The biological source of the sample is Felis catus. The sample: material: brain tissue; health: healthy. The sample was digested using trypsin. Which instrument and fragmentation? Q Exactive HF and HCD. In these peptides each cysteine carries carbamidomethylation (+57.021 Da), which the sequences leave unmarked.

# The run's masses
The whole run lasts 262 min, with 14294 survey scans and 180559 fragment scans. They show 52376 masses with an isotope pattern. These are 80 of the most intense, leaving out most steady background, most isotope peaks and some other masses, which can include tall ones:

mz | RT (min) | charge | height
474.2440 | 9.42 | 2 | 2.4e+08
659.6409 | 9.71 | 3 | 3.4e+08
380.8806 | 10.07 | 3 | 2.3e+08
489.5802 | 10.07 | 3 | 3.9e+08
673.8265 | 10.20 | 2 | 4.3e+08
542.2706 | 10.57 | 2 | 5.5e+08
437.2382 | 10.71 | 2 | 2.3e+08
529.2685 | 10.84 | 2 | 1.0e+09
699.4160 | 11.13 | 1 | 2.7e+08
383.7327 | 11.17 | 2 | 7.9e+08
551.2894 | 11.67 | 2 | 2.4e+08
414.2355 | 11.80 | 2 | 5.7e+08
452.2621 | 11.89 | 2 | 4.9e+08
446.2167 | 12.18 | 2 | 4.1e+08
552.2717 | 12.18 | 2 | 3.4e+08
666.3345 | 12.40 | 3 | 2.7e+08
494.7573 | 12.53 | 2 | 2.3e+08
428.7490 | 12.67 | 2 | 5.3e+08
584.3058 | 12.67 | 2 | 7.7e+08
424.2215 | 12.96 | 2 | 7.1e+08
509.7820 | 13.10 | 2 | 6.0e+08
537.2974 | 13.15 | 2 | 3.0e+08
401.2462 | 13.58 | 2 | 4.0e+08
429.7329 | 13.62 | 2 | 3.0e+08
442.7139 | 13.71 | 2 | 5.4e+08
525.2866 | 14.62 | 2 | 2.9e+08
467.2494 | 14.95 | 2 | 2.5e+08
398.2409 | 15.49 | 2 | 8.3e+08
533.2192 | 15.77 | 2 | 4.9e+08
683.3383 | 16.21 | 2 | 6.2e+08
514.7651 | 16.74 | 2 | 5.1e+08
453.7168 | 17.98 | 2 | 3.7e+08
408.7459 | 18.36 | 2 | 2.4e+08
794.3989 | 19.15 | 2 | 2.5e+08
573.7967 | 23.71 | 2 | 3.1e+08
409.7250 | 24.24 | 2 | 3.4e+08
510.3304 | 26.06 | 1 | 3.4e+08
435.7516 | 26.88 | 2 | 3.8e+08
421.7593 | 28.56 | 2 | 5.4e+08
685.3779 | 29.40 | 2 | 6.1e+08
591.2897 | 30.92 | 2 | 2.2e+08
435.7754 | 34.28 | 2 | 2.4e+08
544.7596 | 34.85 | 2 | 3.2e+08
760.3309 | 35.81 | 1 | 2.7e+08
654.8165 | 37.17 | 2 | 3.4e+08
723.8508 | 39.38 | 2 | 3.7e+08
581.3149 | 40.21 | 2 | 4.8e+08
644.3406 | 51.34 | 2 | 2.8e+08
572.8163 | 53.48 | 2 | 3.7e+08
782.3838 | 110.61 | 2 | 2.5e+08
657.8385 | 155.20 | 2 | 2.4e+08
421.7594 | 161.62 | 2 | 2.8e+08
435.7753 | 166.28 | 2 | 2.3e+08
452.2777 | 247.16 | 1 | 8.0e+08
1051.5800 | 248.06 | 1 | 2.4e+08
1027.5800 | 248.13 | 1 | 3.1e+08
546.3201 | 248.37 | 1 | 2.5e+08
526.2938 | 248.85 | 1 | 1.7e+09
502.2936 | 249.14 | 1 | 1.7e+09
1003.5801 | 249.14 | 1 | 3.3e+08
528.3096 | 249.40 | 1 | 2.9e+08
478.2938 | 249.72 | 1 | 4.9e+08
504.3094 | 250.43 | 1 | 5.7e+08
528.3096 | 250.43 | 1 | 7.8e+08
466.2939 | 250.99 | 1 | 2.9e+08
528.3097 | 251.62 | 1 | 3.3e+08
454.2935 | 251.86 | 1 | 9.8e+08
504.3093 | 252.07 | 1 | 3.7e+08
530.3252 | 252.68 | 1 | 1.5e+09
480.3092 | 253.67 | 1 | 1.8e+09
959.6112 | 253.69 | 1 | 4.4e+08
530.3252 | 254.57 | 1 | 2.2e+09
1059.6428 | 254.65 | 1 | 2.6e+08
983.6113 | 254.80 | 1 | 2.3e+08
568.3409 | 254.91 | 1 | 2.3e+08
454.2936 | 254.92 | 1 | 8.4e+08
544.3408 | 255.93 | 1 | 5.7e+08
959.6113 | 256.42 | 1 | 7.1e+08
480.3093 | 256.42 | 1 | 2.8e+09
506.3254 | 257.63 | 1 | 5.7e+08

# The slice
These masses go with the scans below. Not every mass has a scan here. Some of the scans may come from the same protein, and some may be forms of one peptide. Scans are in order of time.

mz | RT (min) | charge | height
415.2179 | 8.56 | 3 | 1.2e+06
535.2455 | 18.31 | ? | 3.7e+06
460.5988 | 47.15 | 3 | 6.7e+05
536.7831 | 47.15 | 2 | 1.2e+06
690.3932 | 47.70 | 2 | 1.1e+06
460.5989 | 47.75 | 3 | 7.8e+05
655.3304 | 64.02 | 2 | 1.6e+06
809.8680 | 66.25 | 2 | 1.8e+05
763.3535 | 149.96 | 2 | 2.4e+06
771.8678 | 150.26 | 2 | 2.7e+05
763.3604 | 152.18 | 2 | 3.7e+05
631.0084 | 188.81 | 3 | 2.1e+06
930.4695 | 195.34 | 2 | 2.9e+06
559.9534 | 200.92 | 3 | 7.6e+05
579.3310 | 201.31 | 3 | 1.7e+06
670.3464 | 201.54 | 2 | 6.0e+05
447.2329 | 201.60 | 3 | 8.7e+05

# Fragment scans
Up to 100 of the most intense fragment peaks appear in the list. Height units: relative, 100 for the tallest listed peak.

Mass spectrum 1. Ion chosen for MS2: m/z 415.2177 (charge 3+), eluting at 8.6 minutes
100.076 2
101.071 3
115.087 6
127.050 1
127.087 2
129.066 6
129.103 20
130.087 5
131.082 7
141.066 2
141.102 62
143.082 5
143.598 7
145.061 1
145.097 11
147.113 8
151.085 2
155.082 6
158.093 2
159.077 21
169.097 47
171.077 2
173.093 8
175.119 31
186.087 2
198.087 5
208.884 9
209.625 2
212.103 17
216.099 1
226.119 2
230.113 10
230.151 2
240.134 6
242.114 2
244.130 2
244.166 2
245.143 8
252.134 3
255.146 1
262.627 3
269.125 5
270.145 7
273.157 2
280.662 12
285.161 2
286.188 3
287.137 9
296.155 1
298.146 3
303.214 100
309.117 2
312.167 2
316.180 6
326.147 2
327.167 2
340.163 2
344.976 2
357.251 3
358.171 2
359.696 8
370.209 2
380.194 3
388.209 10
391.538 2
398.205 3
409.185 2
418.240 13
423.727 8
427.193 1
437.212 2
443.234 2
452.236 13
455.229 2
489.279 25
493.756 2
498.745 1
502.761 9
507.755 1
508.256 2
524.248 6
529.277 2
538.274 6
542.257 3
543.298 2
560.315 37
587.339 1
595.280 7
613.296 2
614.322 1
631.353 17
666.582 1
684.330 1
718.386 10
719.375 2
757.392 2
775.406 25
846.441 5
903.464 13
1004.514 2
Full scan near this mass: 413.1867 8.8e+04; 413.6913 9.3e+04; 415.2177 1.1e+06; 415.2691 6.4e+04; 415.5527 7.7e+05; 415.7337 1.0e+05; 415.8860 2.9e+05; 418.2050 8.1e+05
Likeliest peptide: APATGAGSAAADKR
Conf.: near certain, 99%
Interpreted peaks: int GA-CO 101.071; int AA-CO 115.087; int GS-H2O 127.050; int GA 129.066; int TG-CO 131.082; int TG-H2O 141.066; a2+ 141.102; int AA 143.082; y2-NH3++ 143.598; int GS 145.061; int AT-CO 145.097; b2-H2O+ 151.085; int AT-H2O 155.082; y1-NH3+ 158.093; int TG 159.077; b2+ 169.097; int AT 173.093; y1+ 175.119; int GAG 186.087; int AGS-H2O 198.087; y3++ 209.625; int ATG-H2O 212.103; int AGS 216.099; int ATG 230.113; b3+ 240.134; int DK 244.130; y4++ 245.143; int PAT-H2O 252.134; int PAT 270.145; y5++ 280.662; y2-NH3+ 286.188; int TGAG 287.137; y2+ 303.214; y6++ 316.180; int PATG 327.167; y7++ 359.696; a5+ 370.209; b5-H2O+ 380.194; y8++ 388.209; y13+++ 391.538; b5+ 398.205; y3+ 418.240; y9++ 423.727; y10-H2O++ 443.234; y10++ 452.236; y4+ 489.279; y11-H2O++ 493.756; y11++ 502.761; b7-H2O+ 508.256; y12-H2O++ 529.277; y12++ 538.274; y5+ 560.315; b8-H2O+ 595.280; b8+ 613.296; y6-NH3+ 614.322; y6+ 631.353; b9+ 684.330; y7+ 718.386; y8-H2O+ 757.392; y8+ 775.406; y9+ 846.441; y10+ 903.464; y11+ 1004.514

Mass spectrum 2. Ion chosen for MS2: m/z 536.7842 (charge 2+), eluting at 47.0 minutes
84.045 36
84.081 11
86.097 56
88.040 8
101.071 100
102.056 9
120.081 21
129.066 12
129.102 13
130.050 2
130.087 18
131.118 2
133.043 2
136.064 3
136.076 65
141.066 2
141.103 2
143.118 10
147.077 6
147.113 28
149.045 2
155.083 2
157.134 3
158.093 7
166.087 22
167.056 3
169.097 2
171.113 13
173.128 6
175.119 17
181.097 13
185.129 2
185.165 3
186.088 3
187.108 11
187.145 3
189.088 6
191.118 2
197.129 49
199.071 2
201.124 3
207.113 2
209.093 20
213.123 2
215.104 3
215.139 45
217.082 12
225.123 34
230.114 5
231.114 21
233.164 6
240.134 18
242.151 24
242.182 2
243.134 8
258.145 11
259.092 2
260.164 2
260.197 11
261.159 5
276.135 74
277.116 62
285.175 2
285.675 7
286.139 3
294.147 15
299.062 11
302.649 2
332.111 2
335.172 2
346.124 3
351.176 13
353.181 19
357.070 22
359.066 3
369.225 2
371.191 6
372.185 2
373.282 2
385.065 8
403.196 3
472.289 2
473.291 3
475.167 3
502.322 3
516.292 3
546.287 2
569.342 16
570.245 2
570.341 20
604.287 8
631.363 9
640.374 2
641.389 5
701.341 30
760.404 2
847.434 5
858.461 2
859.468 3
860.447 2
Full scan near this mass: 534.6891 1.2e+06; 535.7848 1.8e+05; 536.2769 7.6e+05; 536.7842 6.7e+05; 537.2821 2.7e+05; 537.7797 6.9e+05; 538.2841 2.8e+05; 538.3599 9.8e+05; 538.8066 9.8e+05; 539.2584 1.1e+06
Likeliest peptide: QPSEEEIIK
Conf.: near certain, 99%
Interpreted peaks: immonium E-H2O 84.045; immonium K-NH3 84.081; immonium L/I 86.097; a1+ 101.071; immonium E 102.056; y1-H2O+ 129.102; y1-NH3+ 130.087; y1+ 147.113; b2-NH3+ 209.093; y2+ 260.197; int SEE 346.124; y3+ 373.282; int SEEE 475.167; y4+ 502.322; y5+ 631.363; y6+ 760.404; y7+ 847.434

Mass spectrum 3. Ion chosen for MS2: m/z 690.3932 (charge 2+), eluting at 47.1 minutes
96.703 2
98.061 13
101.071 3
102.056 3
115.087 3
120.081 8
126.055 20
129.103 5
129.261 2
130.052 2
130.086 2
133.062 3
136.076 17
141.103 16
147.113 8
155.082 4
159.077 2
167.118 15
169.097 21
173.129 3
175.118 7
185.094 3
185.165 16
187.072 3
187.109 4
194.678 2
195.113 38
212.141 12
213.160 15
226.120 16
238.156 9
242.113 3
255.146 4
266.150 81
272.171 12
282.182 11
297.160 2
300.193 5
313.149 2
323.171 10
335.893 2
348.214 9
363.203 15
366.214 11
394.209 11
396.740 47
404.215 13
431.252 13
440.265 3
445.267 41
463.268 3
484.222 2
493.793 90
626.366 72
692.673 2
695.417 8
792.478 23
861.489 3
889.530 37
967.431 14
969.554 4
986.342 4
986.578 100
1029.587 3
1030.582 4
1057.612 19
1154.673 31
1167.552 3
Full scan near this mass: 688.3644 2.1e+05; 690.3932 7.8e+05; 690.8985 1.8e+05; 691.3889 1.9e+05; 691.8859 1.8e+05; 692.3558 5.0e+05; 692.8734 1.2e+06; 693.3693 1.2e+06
Likeliest peptide: GAPPAPPPPAAALPR
Conf.: near certain, 99%
Interpreted peaks: a2+ 101.071; int AP-CO 141.103; int PP-CO 167.118; int AP 169.097; y1+ 175.118; int PP 195.113; b3+ 226.120; y2-NH3+ 255.146; int APP 266.150; y2+ 272.171; int ALP 282.182; b4+ 323.171; y7++ 348.214; int PPAP 363.203; a5+ 366.214; b5+ 394.209; y8++ 396.740; y9++ 445.267; y10++ 493.793; y13++ 626.366; y7+ 695.417; y8+ 792.478; y9+ 889.530; y10-NH3+ 969.554; y10+ 986.578; y11+ 1057.612; y12+ 1154.673

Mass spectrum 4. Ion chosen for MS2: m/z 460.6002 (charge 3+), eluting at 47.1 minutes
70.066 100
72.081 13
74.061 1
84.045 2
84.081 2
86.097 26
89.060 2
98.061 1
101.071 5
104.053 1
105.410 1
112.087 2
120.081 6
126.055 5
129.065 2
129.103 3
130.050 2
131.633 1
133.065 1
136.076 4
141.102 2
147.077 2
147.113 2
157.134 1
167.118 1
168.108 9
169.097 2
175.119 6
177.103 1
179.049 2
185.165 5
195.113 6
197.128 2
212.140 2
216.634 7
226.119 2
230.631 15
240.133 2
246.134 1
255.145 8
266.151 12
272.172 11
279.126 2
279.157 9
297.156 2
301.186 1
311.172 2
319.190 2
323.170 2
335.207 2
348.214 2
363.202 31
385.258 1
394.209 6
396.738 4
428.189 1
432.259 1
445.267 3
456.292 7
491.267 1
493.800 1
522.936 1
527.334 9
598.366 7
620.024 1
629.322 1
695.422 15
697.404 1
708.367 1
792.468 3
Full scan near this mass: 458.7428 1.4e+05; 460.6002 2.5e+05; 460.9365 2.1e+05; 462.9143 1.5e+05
Same neutral mass as scan 3, at another charge and at about the same time. Shared peaks include that scan's y1+, y2+, y7+, y7++, y8+, y8++, y9++ and y10++.
Likeliest peptide: GAPPAPPPPAAALPR
Conf.: near certain, 99%
Interpreted peaks: immonium P 70.066; immonium L/I 86.097; a2+ 101.071; immonium R-NH3 112.087; b2+ 129.065; int AP-CO 141.102; int PP-CO 167.118; int AP 169.097; y1+ 175.119; int PP 195.113; b3+ 226.119; int PAA 240.133; y2-NH3+ 255.145; int APP 266.151; y2+ 272.172; int PAAA 311.172; b4+ 323.170; y7++ 348.214; int PPAP 363.202; y3+ 385.258; b5+ 394.209; y8++ 396.738; y9++ 445.267; y4+ 456.292; b6+ 491.267; y10++ 493.800; y5+ 527.334; y6+ 598.366; y7+ 695.422; y8+ 792.468

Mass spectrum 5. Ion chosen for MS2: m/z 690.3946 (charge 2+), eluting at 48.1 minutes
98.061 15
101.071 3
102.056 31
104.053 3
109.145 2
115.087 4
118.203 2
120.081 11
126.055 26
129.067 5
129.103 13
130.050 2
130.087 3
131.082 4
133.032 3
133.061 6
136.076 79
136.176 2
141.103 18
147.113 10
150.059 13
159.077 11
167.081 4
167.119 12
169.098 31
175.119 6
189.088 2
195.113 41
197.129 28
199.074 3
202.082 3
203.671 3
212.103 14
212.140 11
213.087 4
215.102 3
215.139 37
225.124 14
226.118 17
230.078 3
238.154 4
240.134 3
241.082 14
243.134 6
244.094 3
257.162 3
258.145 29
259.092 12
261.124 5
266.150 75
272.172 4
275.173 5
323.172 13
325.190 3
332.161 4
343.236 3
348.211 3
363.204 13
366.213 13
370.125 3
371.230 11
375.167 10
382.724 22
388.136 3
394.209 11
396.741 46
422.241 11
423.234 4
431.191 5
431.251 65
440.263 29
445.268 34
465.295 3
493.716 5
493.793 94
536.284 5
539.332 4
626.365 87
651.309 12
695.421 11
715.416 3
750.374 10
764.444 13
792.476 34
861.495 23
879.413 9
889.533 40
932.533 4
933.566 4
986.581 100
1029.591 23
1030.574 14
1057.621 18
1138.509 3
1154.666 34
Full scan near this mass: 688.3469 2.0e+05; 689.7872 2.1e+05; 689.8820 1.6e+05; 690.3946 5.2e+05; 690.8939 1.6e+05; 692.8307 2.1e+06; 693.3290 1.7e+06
The same precursor as scan 3. The peaks in common include that scan's y8++, y9+, y9++, y10+, y10++, y11+, y12+ and y13++.
Likeliest peptide: GAPPAPPPPAAALPR
Conf.: near certain, 99%
Interpreted peaks: a2+ 101.071; b2+ 129.067; y1+ 175.119; b3+ 226.118; int PAA 240.134; int APP 266.150; y2+ 272.172; b4+ 323.172; y7++ 348.211; int PPAP 363.204; a5+ 366.213; b5+ 394.209; y8++ 396.741; y9++ 445.268; y10++ 493.793; y13++ 626.365; y7+ 695.421; y8+ 792.476; y9+ 889.533; y10+ 986.581; y11+ 1057.621; y12+ 1154.666

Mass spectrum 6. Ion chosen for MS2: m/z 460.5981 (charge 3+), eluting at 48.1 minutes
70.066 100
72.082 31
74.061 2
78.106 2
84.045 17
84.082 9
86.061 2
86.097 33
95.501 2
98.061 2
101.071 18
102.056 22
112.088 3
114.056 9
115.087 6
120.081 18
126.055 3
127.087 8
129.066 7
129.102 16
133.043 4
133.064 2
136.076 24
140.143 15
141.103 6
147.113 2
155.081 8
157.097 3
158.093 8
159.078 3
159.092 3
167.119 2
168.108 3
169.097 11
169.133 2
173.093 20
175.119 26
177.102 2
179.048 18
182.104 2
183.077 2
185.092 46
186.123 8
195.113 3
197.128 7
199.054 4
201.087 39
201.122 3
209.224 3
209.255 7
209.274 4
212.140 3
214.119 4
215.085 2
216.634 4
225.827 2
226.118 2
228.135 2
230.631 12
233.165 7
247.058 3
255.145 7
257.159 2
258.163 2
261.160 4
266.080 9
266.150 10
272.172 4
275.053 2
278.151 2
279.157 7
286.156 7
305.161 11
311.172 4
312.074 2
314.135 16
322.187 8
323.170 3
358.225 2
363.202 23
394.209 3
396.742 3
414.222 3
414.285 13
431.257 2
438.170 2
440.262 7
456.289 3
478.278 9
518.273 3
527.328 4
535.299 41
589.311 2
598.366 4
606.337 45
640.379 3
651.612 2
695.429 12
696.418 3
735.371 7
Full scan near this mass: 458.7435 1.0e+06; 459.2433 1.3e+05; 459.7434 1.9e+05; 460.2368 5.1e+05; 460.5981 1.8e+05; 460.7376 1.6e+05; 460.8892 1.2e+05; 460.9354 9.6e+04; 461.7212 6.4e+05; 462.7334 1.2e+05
Same neutral mass as scan 3, in a different charge state. Shared peaks include that scan's b3+, b4+, b5+, y1+, y2+, y7+ and y8++.
Likeliest peptide: GAPPAPPPPAAALPR
Conf.: near certain, 99%
Interpreted peaks: immonium P 70.066; immonium L/I 86.097; a2+ 101.071; immonium R-NH3 112.088; b2+ 129.066; y1-NH3+ 158.093; y1+ 175.119; int AAA 214.119; b3+ 226.118; y2-NH3+ 255.145; int APP 266.150; y2+ 272.172; b4-H2O+ 305.161; int PAAA 311.172; b4+ 323.170; int PPAP 363.202; b5+ 394.209; y8++ 396.742; y4+ 456.289; y5+ 527.328; y6+ 598.366; y7+ 695.429

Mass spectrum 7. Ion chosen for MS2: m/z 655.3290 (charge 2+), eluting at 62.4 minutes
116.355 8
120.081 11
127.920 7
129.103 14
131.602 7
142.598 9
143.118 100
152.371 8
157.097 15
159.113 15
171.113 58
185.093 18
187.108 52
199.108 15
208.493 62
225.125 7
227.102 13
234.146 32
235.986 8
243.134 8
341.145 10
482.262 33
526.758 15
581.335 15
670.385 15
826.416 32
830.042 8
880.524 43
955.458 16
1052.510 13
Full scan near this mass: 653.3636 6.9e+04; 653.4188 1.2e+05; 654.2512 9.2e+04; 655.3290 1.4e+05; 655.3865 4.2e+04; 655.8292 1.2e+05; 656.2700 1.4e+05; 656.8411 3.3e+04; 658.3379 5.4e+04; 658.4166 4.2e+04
Likeliest peptide: AVSPENMVTFSK
Conf.: near certain, 99%
Interpreted peaks: immonium F 120.081; y1-H2O+ 129.103; a2+ 143.118; int SP-CO 157.097; int VS-CO 159.113; b2+ 171.113; int SP 185.093; int VS 187.108; int PE-CO 199.108; int PE 227.102; y2+ 234.146; int PEN 341.145; y4+ 482.262; y9++ 526.758; y5+ 581.335; y7+ 826.416; y8+ 955.458; y9+ 1052.510

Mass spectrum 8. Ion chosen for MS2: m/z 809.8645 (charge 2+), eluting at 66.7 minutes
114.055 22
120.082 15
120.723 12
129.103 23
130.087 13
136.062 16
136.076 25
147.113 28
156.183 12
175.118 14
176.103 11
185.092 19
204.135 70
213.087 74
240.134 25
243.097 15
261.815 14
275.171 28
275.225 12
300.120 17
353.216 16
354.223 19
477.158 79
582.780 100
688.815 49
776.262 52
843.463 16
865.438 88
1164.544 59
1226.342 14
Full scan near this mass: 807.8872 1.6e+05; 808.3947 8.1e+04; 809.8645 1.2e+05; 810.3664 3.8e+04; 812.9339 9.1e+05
Likeliest peptide: unidentified

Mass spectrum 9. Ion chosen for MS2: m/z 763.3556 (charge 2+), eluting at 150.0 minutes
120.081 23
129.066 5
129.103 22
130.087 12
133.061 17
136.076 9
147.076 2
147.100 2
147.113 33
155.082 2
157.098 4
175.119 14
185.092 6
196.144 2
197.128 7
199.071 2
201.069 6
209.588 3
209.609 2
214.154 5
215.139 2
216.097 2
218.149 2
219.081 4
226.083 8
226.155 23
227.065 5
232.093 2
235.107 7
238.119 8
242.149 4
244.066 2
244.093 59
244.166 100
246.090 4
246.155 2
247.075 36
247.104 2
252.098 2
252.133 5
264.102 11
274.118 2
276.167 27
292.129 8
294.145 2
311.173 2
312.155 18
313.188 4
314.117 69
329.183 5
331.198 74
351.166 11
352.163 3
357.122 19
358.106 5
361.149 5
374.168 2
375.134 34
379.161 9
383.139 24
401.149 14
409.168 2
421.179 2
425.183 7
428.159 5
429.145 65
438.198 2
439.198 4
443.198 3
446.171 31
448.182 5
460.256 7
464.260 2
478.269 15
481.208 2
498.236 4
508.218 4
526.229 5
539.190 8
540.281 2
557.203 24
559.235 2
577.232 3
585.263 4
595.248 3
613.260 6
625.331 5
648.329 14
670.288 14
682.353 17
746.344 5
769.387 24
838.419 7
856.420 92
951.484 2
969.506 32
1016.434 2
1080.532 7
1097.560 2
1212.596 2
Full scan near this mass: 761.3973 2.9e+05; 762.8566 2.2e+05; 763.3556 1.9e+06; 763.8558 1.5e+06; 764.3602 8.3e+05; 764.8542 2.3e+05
Likeliest peptide: [Gln->pyro-Glu]-QAMDQISSGFFSPK
Conf.: near certain, 99%
Interpreted peaks: immonium F 120.081; y1-H2O+ 129.103; y1-NH3+ 130.087; y1+ 147.113; a2+ 155.082; int SP-CO 157.098; int SP 185.092; int QI-CO 214.154; int DQ-CO 216.097; int MD-CO 219.081; y2-H2O+ 226.155; int SSG 232.093; int FS 235.107; int QI 242.149; int DQ 244.093; y2+ 244.166; int MD 247.075; int SGF-H2O 274.118; int SGF 292.129; int QIS-H2O 311.173; y3-H2O+ 313.188; b3+ 314.117; int QIS 329.183; y3+ 331.198; int GFF 352.163; int MDQ 375.134; int SSGF 379.161; a4+ 401.149; b4+ 429.145; int SGFF 439.198; int AMDQ 446.171; y4-H2O+ 460.256; y4+ 478.269; b5-H2O+ 539.190; y10-H2O++ 540.281; b5+ 557.203; y5+ 625.331; b6+ 670.288; y6+ 682.353; y7+ 769.387; y8+ 856.420; y9+ 969.506; y10-NH3+ 1080.532; y10+ 1097.560; y11+ 1212.596

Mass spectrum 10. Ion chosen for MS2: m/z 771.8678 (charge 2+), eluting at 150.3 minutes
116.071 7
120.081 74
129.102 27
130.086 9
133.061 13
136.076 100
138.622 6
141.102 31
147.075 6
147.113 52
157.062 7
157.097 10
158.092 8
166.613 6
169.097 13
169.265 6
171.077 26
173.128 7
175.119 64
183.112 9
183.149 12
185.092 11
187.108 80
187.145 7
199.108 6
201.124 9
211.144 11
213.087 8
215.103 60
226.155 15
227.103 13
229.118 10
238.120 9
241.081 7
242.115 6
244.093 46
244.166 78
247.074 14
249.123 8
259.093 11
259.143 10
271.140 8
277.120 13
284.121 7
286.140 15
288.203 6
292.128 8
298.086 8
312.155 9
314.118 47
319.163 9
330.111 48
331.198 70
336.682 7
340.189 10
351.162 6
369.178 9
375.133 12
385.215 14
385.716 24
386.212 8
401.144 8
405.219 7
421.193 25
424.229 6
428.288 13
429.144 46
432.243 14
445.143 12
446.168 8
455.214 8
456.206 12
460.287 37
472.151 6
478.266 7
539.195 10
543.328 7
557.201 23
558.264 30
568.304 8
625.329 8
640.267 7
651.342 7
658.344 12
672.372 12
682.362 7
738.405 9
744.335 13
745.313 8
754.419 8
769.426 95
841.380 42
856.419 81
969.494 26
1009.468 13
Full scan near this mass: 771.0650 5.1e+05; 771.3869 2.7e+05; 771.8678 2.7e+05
Relative to scan 9, the neutral mass is about 17.02 Da heavier. The peaks in common include scan 9's y1+, y2+, y3+, y4+, y5+, y6+, y8+ and y9+. Moved by the same mass: scan 9's b4+ to 446.168.
Likeliest peptide: QAMDQISSGFFSPK
Conf.: near certain, 99%
Interpreted peaks: immonium F 120.081; y1-H2O+ 129.102; y1-NH3+ 130.086; y1+ 147.113; y2-H2O+ 226.155; y2+ 244.166; int SGF 292.128; b3-NH3+ 314.118; y3+ 331.198; int MDQ 375.133; b4-NH3+ 429.144; b4+ 446.168; y4+ 478.266; b5-NH3+ 557.201; y5+ 625.329; y6+ 682.362; y8+ 856.419; y9+ 969.494

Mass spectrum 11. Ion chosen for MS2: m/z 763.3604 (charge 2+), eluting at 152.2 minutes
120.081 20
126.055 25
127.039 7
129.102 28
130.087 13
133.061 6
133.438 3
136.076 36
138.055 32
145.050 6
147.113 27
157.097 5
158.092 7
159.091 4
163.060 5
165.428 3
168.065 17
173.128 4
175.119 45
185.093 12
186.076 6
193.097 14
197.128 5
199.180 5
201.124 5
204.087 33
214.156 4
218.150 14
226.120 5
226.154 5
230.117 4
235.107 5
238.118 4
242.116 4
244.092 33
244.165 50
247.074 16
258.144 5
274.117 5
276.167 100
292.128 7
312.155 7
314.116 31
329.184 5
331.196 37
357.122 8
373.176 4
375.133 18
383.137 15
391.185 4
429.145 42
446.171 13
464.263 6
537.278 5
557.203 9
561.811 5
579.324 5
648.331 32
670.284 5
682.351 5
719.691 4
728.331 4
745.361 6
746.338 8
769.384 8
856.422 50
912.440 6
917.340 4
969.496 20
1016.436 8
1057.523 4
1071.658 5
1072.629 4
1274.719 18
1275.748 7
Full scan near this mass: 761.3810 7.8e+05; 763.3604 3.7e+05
The same precursor as scan 9, but 2 min later. Shared peaks include that scan's b6+, y1+, y2+, y3+, y6+, y7+, y8+ and y9+.
Likeliest peptide: [Gln->pyro-Glu]-QAMDQISSGFFSPK
Conf.: near certain, 99%
Interpreted peaks: immonium F 120.081; y1-H2O+ 129.102; y1-NH3+ 130.087; y1+ 147.113; y2-H2O+ 226.154; y2+ 244.165; int SGF-H2O 274.117; int SGF 292.128; b3+ 314.116; int QIS 329.184; y3+ 331.196; int MDQ 375.133; b4+ 429.145; int AMDQ 446.171; b5+ 557.203; b6+ 670.284; y6+ 682.351; y7+ 769.384; y8+ 856.422; y9+ 969.496

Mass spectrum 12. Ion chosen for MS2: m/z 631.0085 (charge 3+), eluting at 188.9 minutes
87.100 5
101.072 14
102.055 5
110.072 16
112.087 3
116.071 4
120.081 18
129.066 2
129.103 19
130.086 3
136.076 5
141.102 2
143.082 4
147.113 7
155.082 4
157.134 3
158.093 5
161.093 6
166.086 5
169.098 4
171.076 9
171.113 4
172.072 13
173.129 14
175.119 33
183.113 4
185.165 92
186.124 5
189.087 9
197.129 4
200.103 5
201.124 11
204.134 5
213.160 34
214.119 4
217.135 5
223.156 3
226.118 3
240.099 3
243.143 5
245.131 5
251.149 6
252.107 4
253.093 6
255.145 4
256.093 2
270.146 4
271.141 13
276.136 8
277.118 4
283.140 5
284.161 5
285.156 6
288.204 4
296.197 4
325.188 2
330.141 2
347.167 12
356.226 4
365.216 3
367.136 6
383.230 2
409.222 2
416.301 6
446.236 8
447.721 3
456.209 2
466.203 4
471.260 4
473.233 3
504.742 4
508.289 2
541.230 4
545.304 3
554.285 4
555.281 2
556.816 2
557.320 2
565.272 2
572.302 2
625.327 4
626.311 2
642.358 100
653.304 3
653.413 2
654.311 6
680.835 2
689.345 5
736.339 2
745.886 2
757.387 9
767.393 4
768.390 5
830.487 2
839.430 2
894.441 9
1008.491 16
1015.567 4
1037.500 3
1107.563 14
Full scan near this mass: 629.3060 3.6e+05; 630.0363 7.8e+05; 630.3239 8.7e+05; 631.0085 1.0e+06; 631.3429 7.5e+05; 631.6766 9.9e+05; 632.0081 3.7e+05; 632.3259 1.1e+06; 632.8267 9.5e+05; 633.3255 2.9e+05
Likeliest peptide: LVTSIGNVVNHDPVVGDR
Conf.: near certain, 99%
Interpreted peaks: immonium H 110.072; immonium R-NH3 112.087; y1-NH3+ 158.093; int TS-CO 161.093; int TS-H2O 171.076; int IG 171.113; int GN 172.072; int VT-CO 173.129; y1+ 175.119; int VT-H2O 183.113; a2+ 185.165; int NV-CO 186.124; int TS 189.087; int PV 197.129; int VT 201.124; b2+ 213.160; int NV 214.119; int NH 252.107; int HD 253.093; int GNV 271.141; int IGN 285.156; b3-H2O+ 296.197; y3-NH3+ 330.141; y3+ 347.167; int NHD 367.136; b4-H2O+ 383.230; y4+ 446.236; y8++ 447.721; int VNHD 466.203; y9++ 504.742; y5+ 545.304; y10++ 554.285; b12++ 625.327; y6+ 642.358; y13-NH3++ 680.835; y13++ 689.345; y14++ 745.886; y7+ 757.387; y8+ 894.441; y9+ 1008.491; y10+ 1107.563

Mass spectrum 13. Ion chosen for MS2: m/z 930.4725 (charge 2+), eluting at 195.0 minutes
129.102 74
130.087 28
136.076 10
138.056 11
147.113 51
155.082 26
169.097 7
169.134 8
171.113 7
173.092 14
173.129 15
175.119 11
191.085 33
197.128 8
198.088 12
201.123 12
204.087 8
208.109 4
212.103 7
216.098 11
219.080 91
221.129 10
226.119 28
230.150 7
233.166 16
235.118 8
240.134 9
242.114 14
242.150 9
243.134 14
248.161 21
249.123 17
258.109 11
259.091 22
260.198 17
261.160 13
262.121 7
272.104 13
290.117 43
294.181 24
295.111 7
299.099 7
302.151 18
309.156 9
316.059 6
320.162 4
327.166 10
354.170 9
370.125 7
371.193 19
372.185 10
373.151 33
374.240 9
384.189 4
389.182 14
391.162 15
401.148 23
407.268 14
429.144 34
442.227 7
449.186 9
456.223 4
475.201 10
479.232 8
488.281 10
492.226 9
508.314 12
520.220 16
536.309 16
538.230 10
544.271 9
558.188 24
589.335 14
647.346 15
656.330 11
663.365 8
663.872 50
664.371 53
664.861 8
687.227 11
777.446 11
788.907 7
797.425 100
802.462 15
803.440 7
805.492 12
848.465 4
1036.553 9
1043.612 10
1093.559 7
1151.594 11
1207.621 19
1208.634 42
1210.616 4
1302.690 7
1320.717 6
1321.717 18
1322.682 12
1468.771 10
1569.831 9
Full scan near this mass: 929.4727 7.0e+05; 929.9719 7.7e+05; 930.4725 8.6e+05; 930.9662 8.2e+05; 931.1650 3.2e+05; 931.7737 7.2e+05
Likeliest peptide: none found

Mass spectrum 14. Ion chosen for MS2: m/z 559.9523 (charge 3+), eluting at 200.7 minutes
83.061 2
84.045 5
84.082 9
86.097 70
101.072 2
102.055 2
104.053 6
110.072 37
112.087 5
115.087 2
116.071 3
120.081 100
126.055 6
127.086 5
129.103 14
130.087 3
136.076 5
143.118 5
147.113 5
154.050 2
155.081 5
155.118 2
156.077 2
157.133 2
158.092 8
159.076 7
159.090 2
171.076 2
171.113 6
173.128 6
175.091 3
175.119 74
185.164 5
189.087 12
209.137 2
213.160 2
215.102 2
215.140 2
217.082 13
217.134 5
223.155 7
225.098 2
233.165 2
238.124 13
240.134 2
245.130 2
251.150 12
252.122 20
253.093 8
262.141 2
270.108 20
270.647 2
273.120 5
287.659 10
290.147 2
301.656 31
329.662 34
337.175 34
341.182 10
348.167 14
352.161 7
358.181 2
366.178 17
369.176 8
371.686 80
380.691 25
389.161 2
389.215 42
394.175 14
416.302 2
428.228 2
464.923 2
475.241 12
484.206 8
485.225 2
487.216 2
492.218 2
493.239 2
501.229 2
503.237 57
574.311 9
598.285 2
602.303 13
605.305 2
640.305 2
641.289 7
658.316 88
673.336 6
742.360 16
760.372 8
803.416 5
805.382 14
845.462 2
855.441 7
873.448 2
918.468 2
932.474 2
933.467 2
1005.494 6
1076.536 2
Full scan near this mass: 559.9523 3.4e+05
Likeliest peptide: HLDHVASLFPGDVDR
Conf.: near certain, 99%
Interpreted peaks: immonium L/I 86.097; immonium H 110.072; immonium R-NH3 112.087; immonium F 120.081; int PG-CO 127.086; int VA-CO 143.118; int PG 155.081; y1-NH3+ 158.092; int AS 159.076; int VA 171.113; y1+ 175.119; int DV 215.102; int FP-CO 217.134; a2+ 223.155; int DH-CO 225.098; int FP 245.130; b2+ 251.150; b4++ 252.122; int DH 253.093; int PGD 270.108; y2-NH3+ 273.120; y2+ 290.147; b5++ 301.656; y6++ 329.662; b6++ 337.175; b3-H2O+ 348.167; int DHV 352.161; b3+ 366.178; int PGDV 369.176; b7-H2O++ 371.686; b7++ 380.691; y3+ 389.215; b8-H2O++ 428.228; a4+ 475.241; int PGDVD 484.206; b4-H2O+ 485.225; y4-NH3+ 487.216; b4+ 503.237; a5+ 574.311; b5+ 602.303; y6-H2O+ 640.305; y6-NH3+ 641.289; y6+ 658.316; b6+ 673.336; b7-H2O+ 742.360; b7+ 760.372; y7+ 805.382; b8-H2O+ 855.441; y8+ 918.468; y9+ 1005.494; y10+ 1076.536

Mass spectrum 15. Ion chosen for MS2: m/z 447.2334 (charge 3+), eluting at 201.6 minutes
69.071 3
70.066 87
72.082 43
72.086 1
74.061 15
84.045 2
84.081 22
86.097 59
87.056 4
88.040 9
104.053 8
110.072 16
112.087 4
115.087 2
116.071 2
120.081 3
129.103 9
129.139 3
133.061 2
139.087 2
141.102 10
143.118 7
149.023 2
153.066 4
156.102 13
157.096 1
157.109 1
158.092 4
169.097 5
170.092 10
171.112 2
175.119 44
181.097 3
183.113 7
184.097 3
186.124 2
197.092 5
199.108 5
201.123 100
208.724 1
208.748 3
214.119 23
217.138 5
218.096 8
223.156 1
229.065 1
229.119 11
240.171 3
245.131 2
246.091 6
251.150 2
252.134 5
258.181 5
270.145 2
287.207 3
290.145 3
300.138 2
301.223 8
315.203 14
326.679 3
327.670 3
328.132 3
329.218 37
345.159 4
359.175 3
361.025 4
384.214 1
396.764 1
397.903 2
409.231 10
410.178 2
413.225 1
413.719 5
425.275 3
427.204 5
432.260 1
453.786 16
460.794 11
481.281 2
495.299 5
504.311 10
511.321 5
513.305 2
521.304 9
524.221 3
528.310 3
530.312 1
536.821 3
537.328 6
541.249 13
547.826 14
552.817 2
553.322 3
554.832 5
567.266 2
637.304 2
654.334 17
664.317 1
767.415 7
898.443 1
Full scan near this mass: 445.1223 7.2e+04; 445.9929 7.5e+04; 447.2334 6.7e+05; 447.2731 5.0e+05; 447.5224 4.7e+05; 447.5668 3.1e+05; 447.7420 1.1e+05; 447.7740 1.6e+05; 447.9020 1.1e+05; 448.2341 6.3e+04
Likeliest peptide: DIVNMLLNHDR
Conf.: near certain, 99%
Interpreted peaks: immonium V 72.082; immonium L/I 86.097; immonium N 87.056; a1+ 88.040; immonium M 104.053; immonium H 110.072; immonium R-NH3 112.087; y1-H2O+ 157.109; y1-NH3+ 158.092; y1+ 175.119; int VN-CO 186.124; a2+ 201.123; int VN 214.119; int ML-CO 217.138; int NM-CO 218.096; b2+ 229.119; int ML 245.131; int NM 246.091; y2+ 290.145; y5++ 327.670; int VNM 345.159; int NML 359.175; y6++ 384.214; y3-NH3+ 410.178; y3+ 427.204; y4-NH3+ 524.221; y4+ 541.249; y5-NH3+ 637.304; y5+ 654.334; y6+ 767.415

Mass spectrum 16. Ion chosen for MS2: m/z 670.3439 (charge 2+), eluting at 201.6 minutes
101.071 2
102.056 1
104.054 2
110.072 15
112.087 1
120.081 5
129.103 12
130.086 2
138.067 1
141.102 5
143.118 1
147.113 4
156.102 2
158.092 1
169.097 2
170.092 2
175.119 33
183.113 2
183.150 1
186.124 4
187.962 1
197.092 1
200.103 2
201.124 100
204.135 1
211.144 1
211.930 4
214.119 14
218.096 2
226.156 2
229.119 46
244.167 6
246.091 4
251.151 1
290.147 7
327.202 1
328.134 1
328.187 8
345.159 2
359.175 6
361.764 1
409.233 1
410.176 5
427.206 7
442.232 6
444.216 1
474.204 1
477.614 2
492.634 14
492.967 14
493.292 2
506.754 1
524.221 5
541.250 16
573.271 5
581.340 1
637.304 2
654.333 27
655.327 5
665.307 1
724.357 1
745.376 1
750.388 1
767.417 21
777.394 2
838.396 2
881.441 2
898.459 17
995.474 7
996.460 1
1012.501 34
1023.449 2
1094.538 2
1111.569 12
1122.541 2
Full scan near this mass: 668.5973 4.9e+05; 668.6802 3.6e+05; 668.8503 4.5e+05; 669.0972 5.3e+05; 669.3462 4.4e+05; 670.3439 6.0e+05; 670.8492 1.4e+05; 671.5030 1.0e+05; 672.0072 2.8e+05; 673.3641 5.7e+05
The same neutral mass as scan 15, in a different charge state and at about the same time. The peaks in common include scan 15's b2+, y1+, y2+, y3+, y4+, y5+ and y6+.
Likeliest peptide: DIVNMLLNHDR
Conf.: near certain, 99%
Interpreted peaks: immonium M 104.054; immonium H 110.072; immonium R-NH3 112.087; y1-NH3+ 158.092; y1+ 175.119; int VN-CO 186.124; a2+ 201.124; int VN 214.119; int NM-CO 218.096; b2+ 229.119; int NM 246.091; y2+ 290.147; int IVN 327.202; b3+ 328.187; int VNM 345.159; int NML 359.175; y3-NH3+ 410.176; y3+ 427.206; b4+ 442.232; y8++ 506.754; y4-NH3+ 524.221; y4+ 541.250; b5+ 573.271; y5-NH3+ 637.304; y5+ 654.333; y6-NH3+ 750.388; y6+ 767.417; y7+ 898.459; y8-NH3+ 995.474; y8+ 1012.501; y9-NH3+ 1094.538; y9+ 1111.569

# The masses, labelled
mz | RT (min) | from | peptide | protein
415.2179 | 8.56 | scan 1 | APATGAGSAAADKR | HCN1
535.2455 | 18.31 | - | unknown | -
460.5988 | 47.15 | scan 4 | GAPPAPPPPAAALPR | HCN1
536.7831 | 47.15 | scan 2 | QPSEEEIIK | PEA15
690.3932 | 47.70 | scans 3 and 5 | GAPPAPPPPAAALPR | HCN1
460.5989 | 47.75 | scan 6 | GAPPAPPPPAAALPR | HCN1
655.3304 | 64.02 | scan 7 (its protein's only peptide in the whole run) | AVSPENMVTFSK | CD200 (rests on one peptide)
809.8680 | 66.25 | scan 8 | unknown | -
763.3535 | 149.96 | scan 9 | [Gln->pyro-Glu]-QAMDQISSGFFSPK | PYGL
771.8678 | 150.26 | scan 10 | QAMDQISSGFFSPK | PYGL
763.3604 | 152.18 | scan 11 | [Gln->pyro-Glu]-QAMDQISSGFFSPK | PYGL
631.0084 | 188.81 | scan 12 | LVTSIGNVVNHDPVVGDR | PYGL
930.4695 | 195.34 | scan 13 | unknown | -
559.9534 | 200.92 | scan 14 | HLDHVASLFPGDVDR | PYGL
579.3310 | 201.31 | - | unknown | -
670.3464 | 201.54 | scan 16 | DIVNMLLNHDR | PYGL
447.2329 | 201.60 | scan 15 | DIVNMLLNHDR | PYGL

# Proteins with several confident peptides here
- Scans 1, 3, 4, 5 and 6: 2 peptides of Cyclic nucleotide-binding domain-containing protein (HCN1, A0ABI7ZHQ4). These scans cover residues 25-38 and 878-892 of its 913 residues.
- Scans 9, 10, 11, 12, 14, 15 and 16: 4 peptides of Alpha-1,4 glucan phosphorylase (PYGL, A0ABI7VWS2). These scans cover residues 441-455, 653-670, 771-784 and 791-801 of its 873 residues.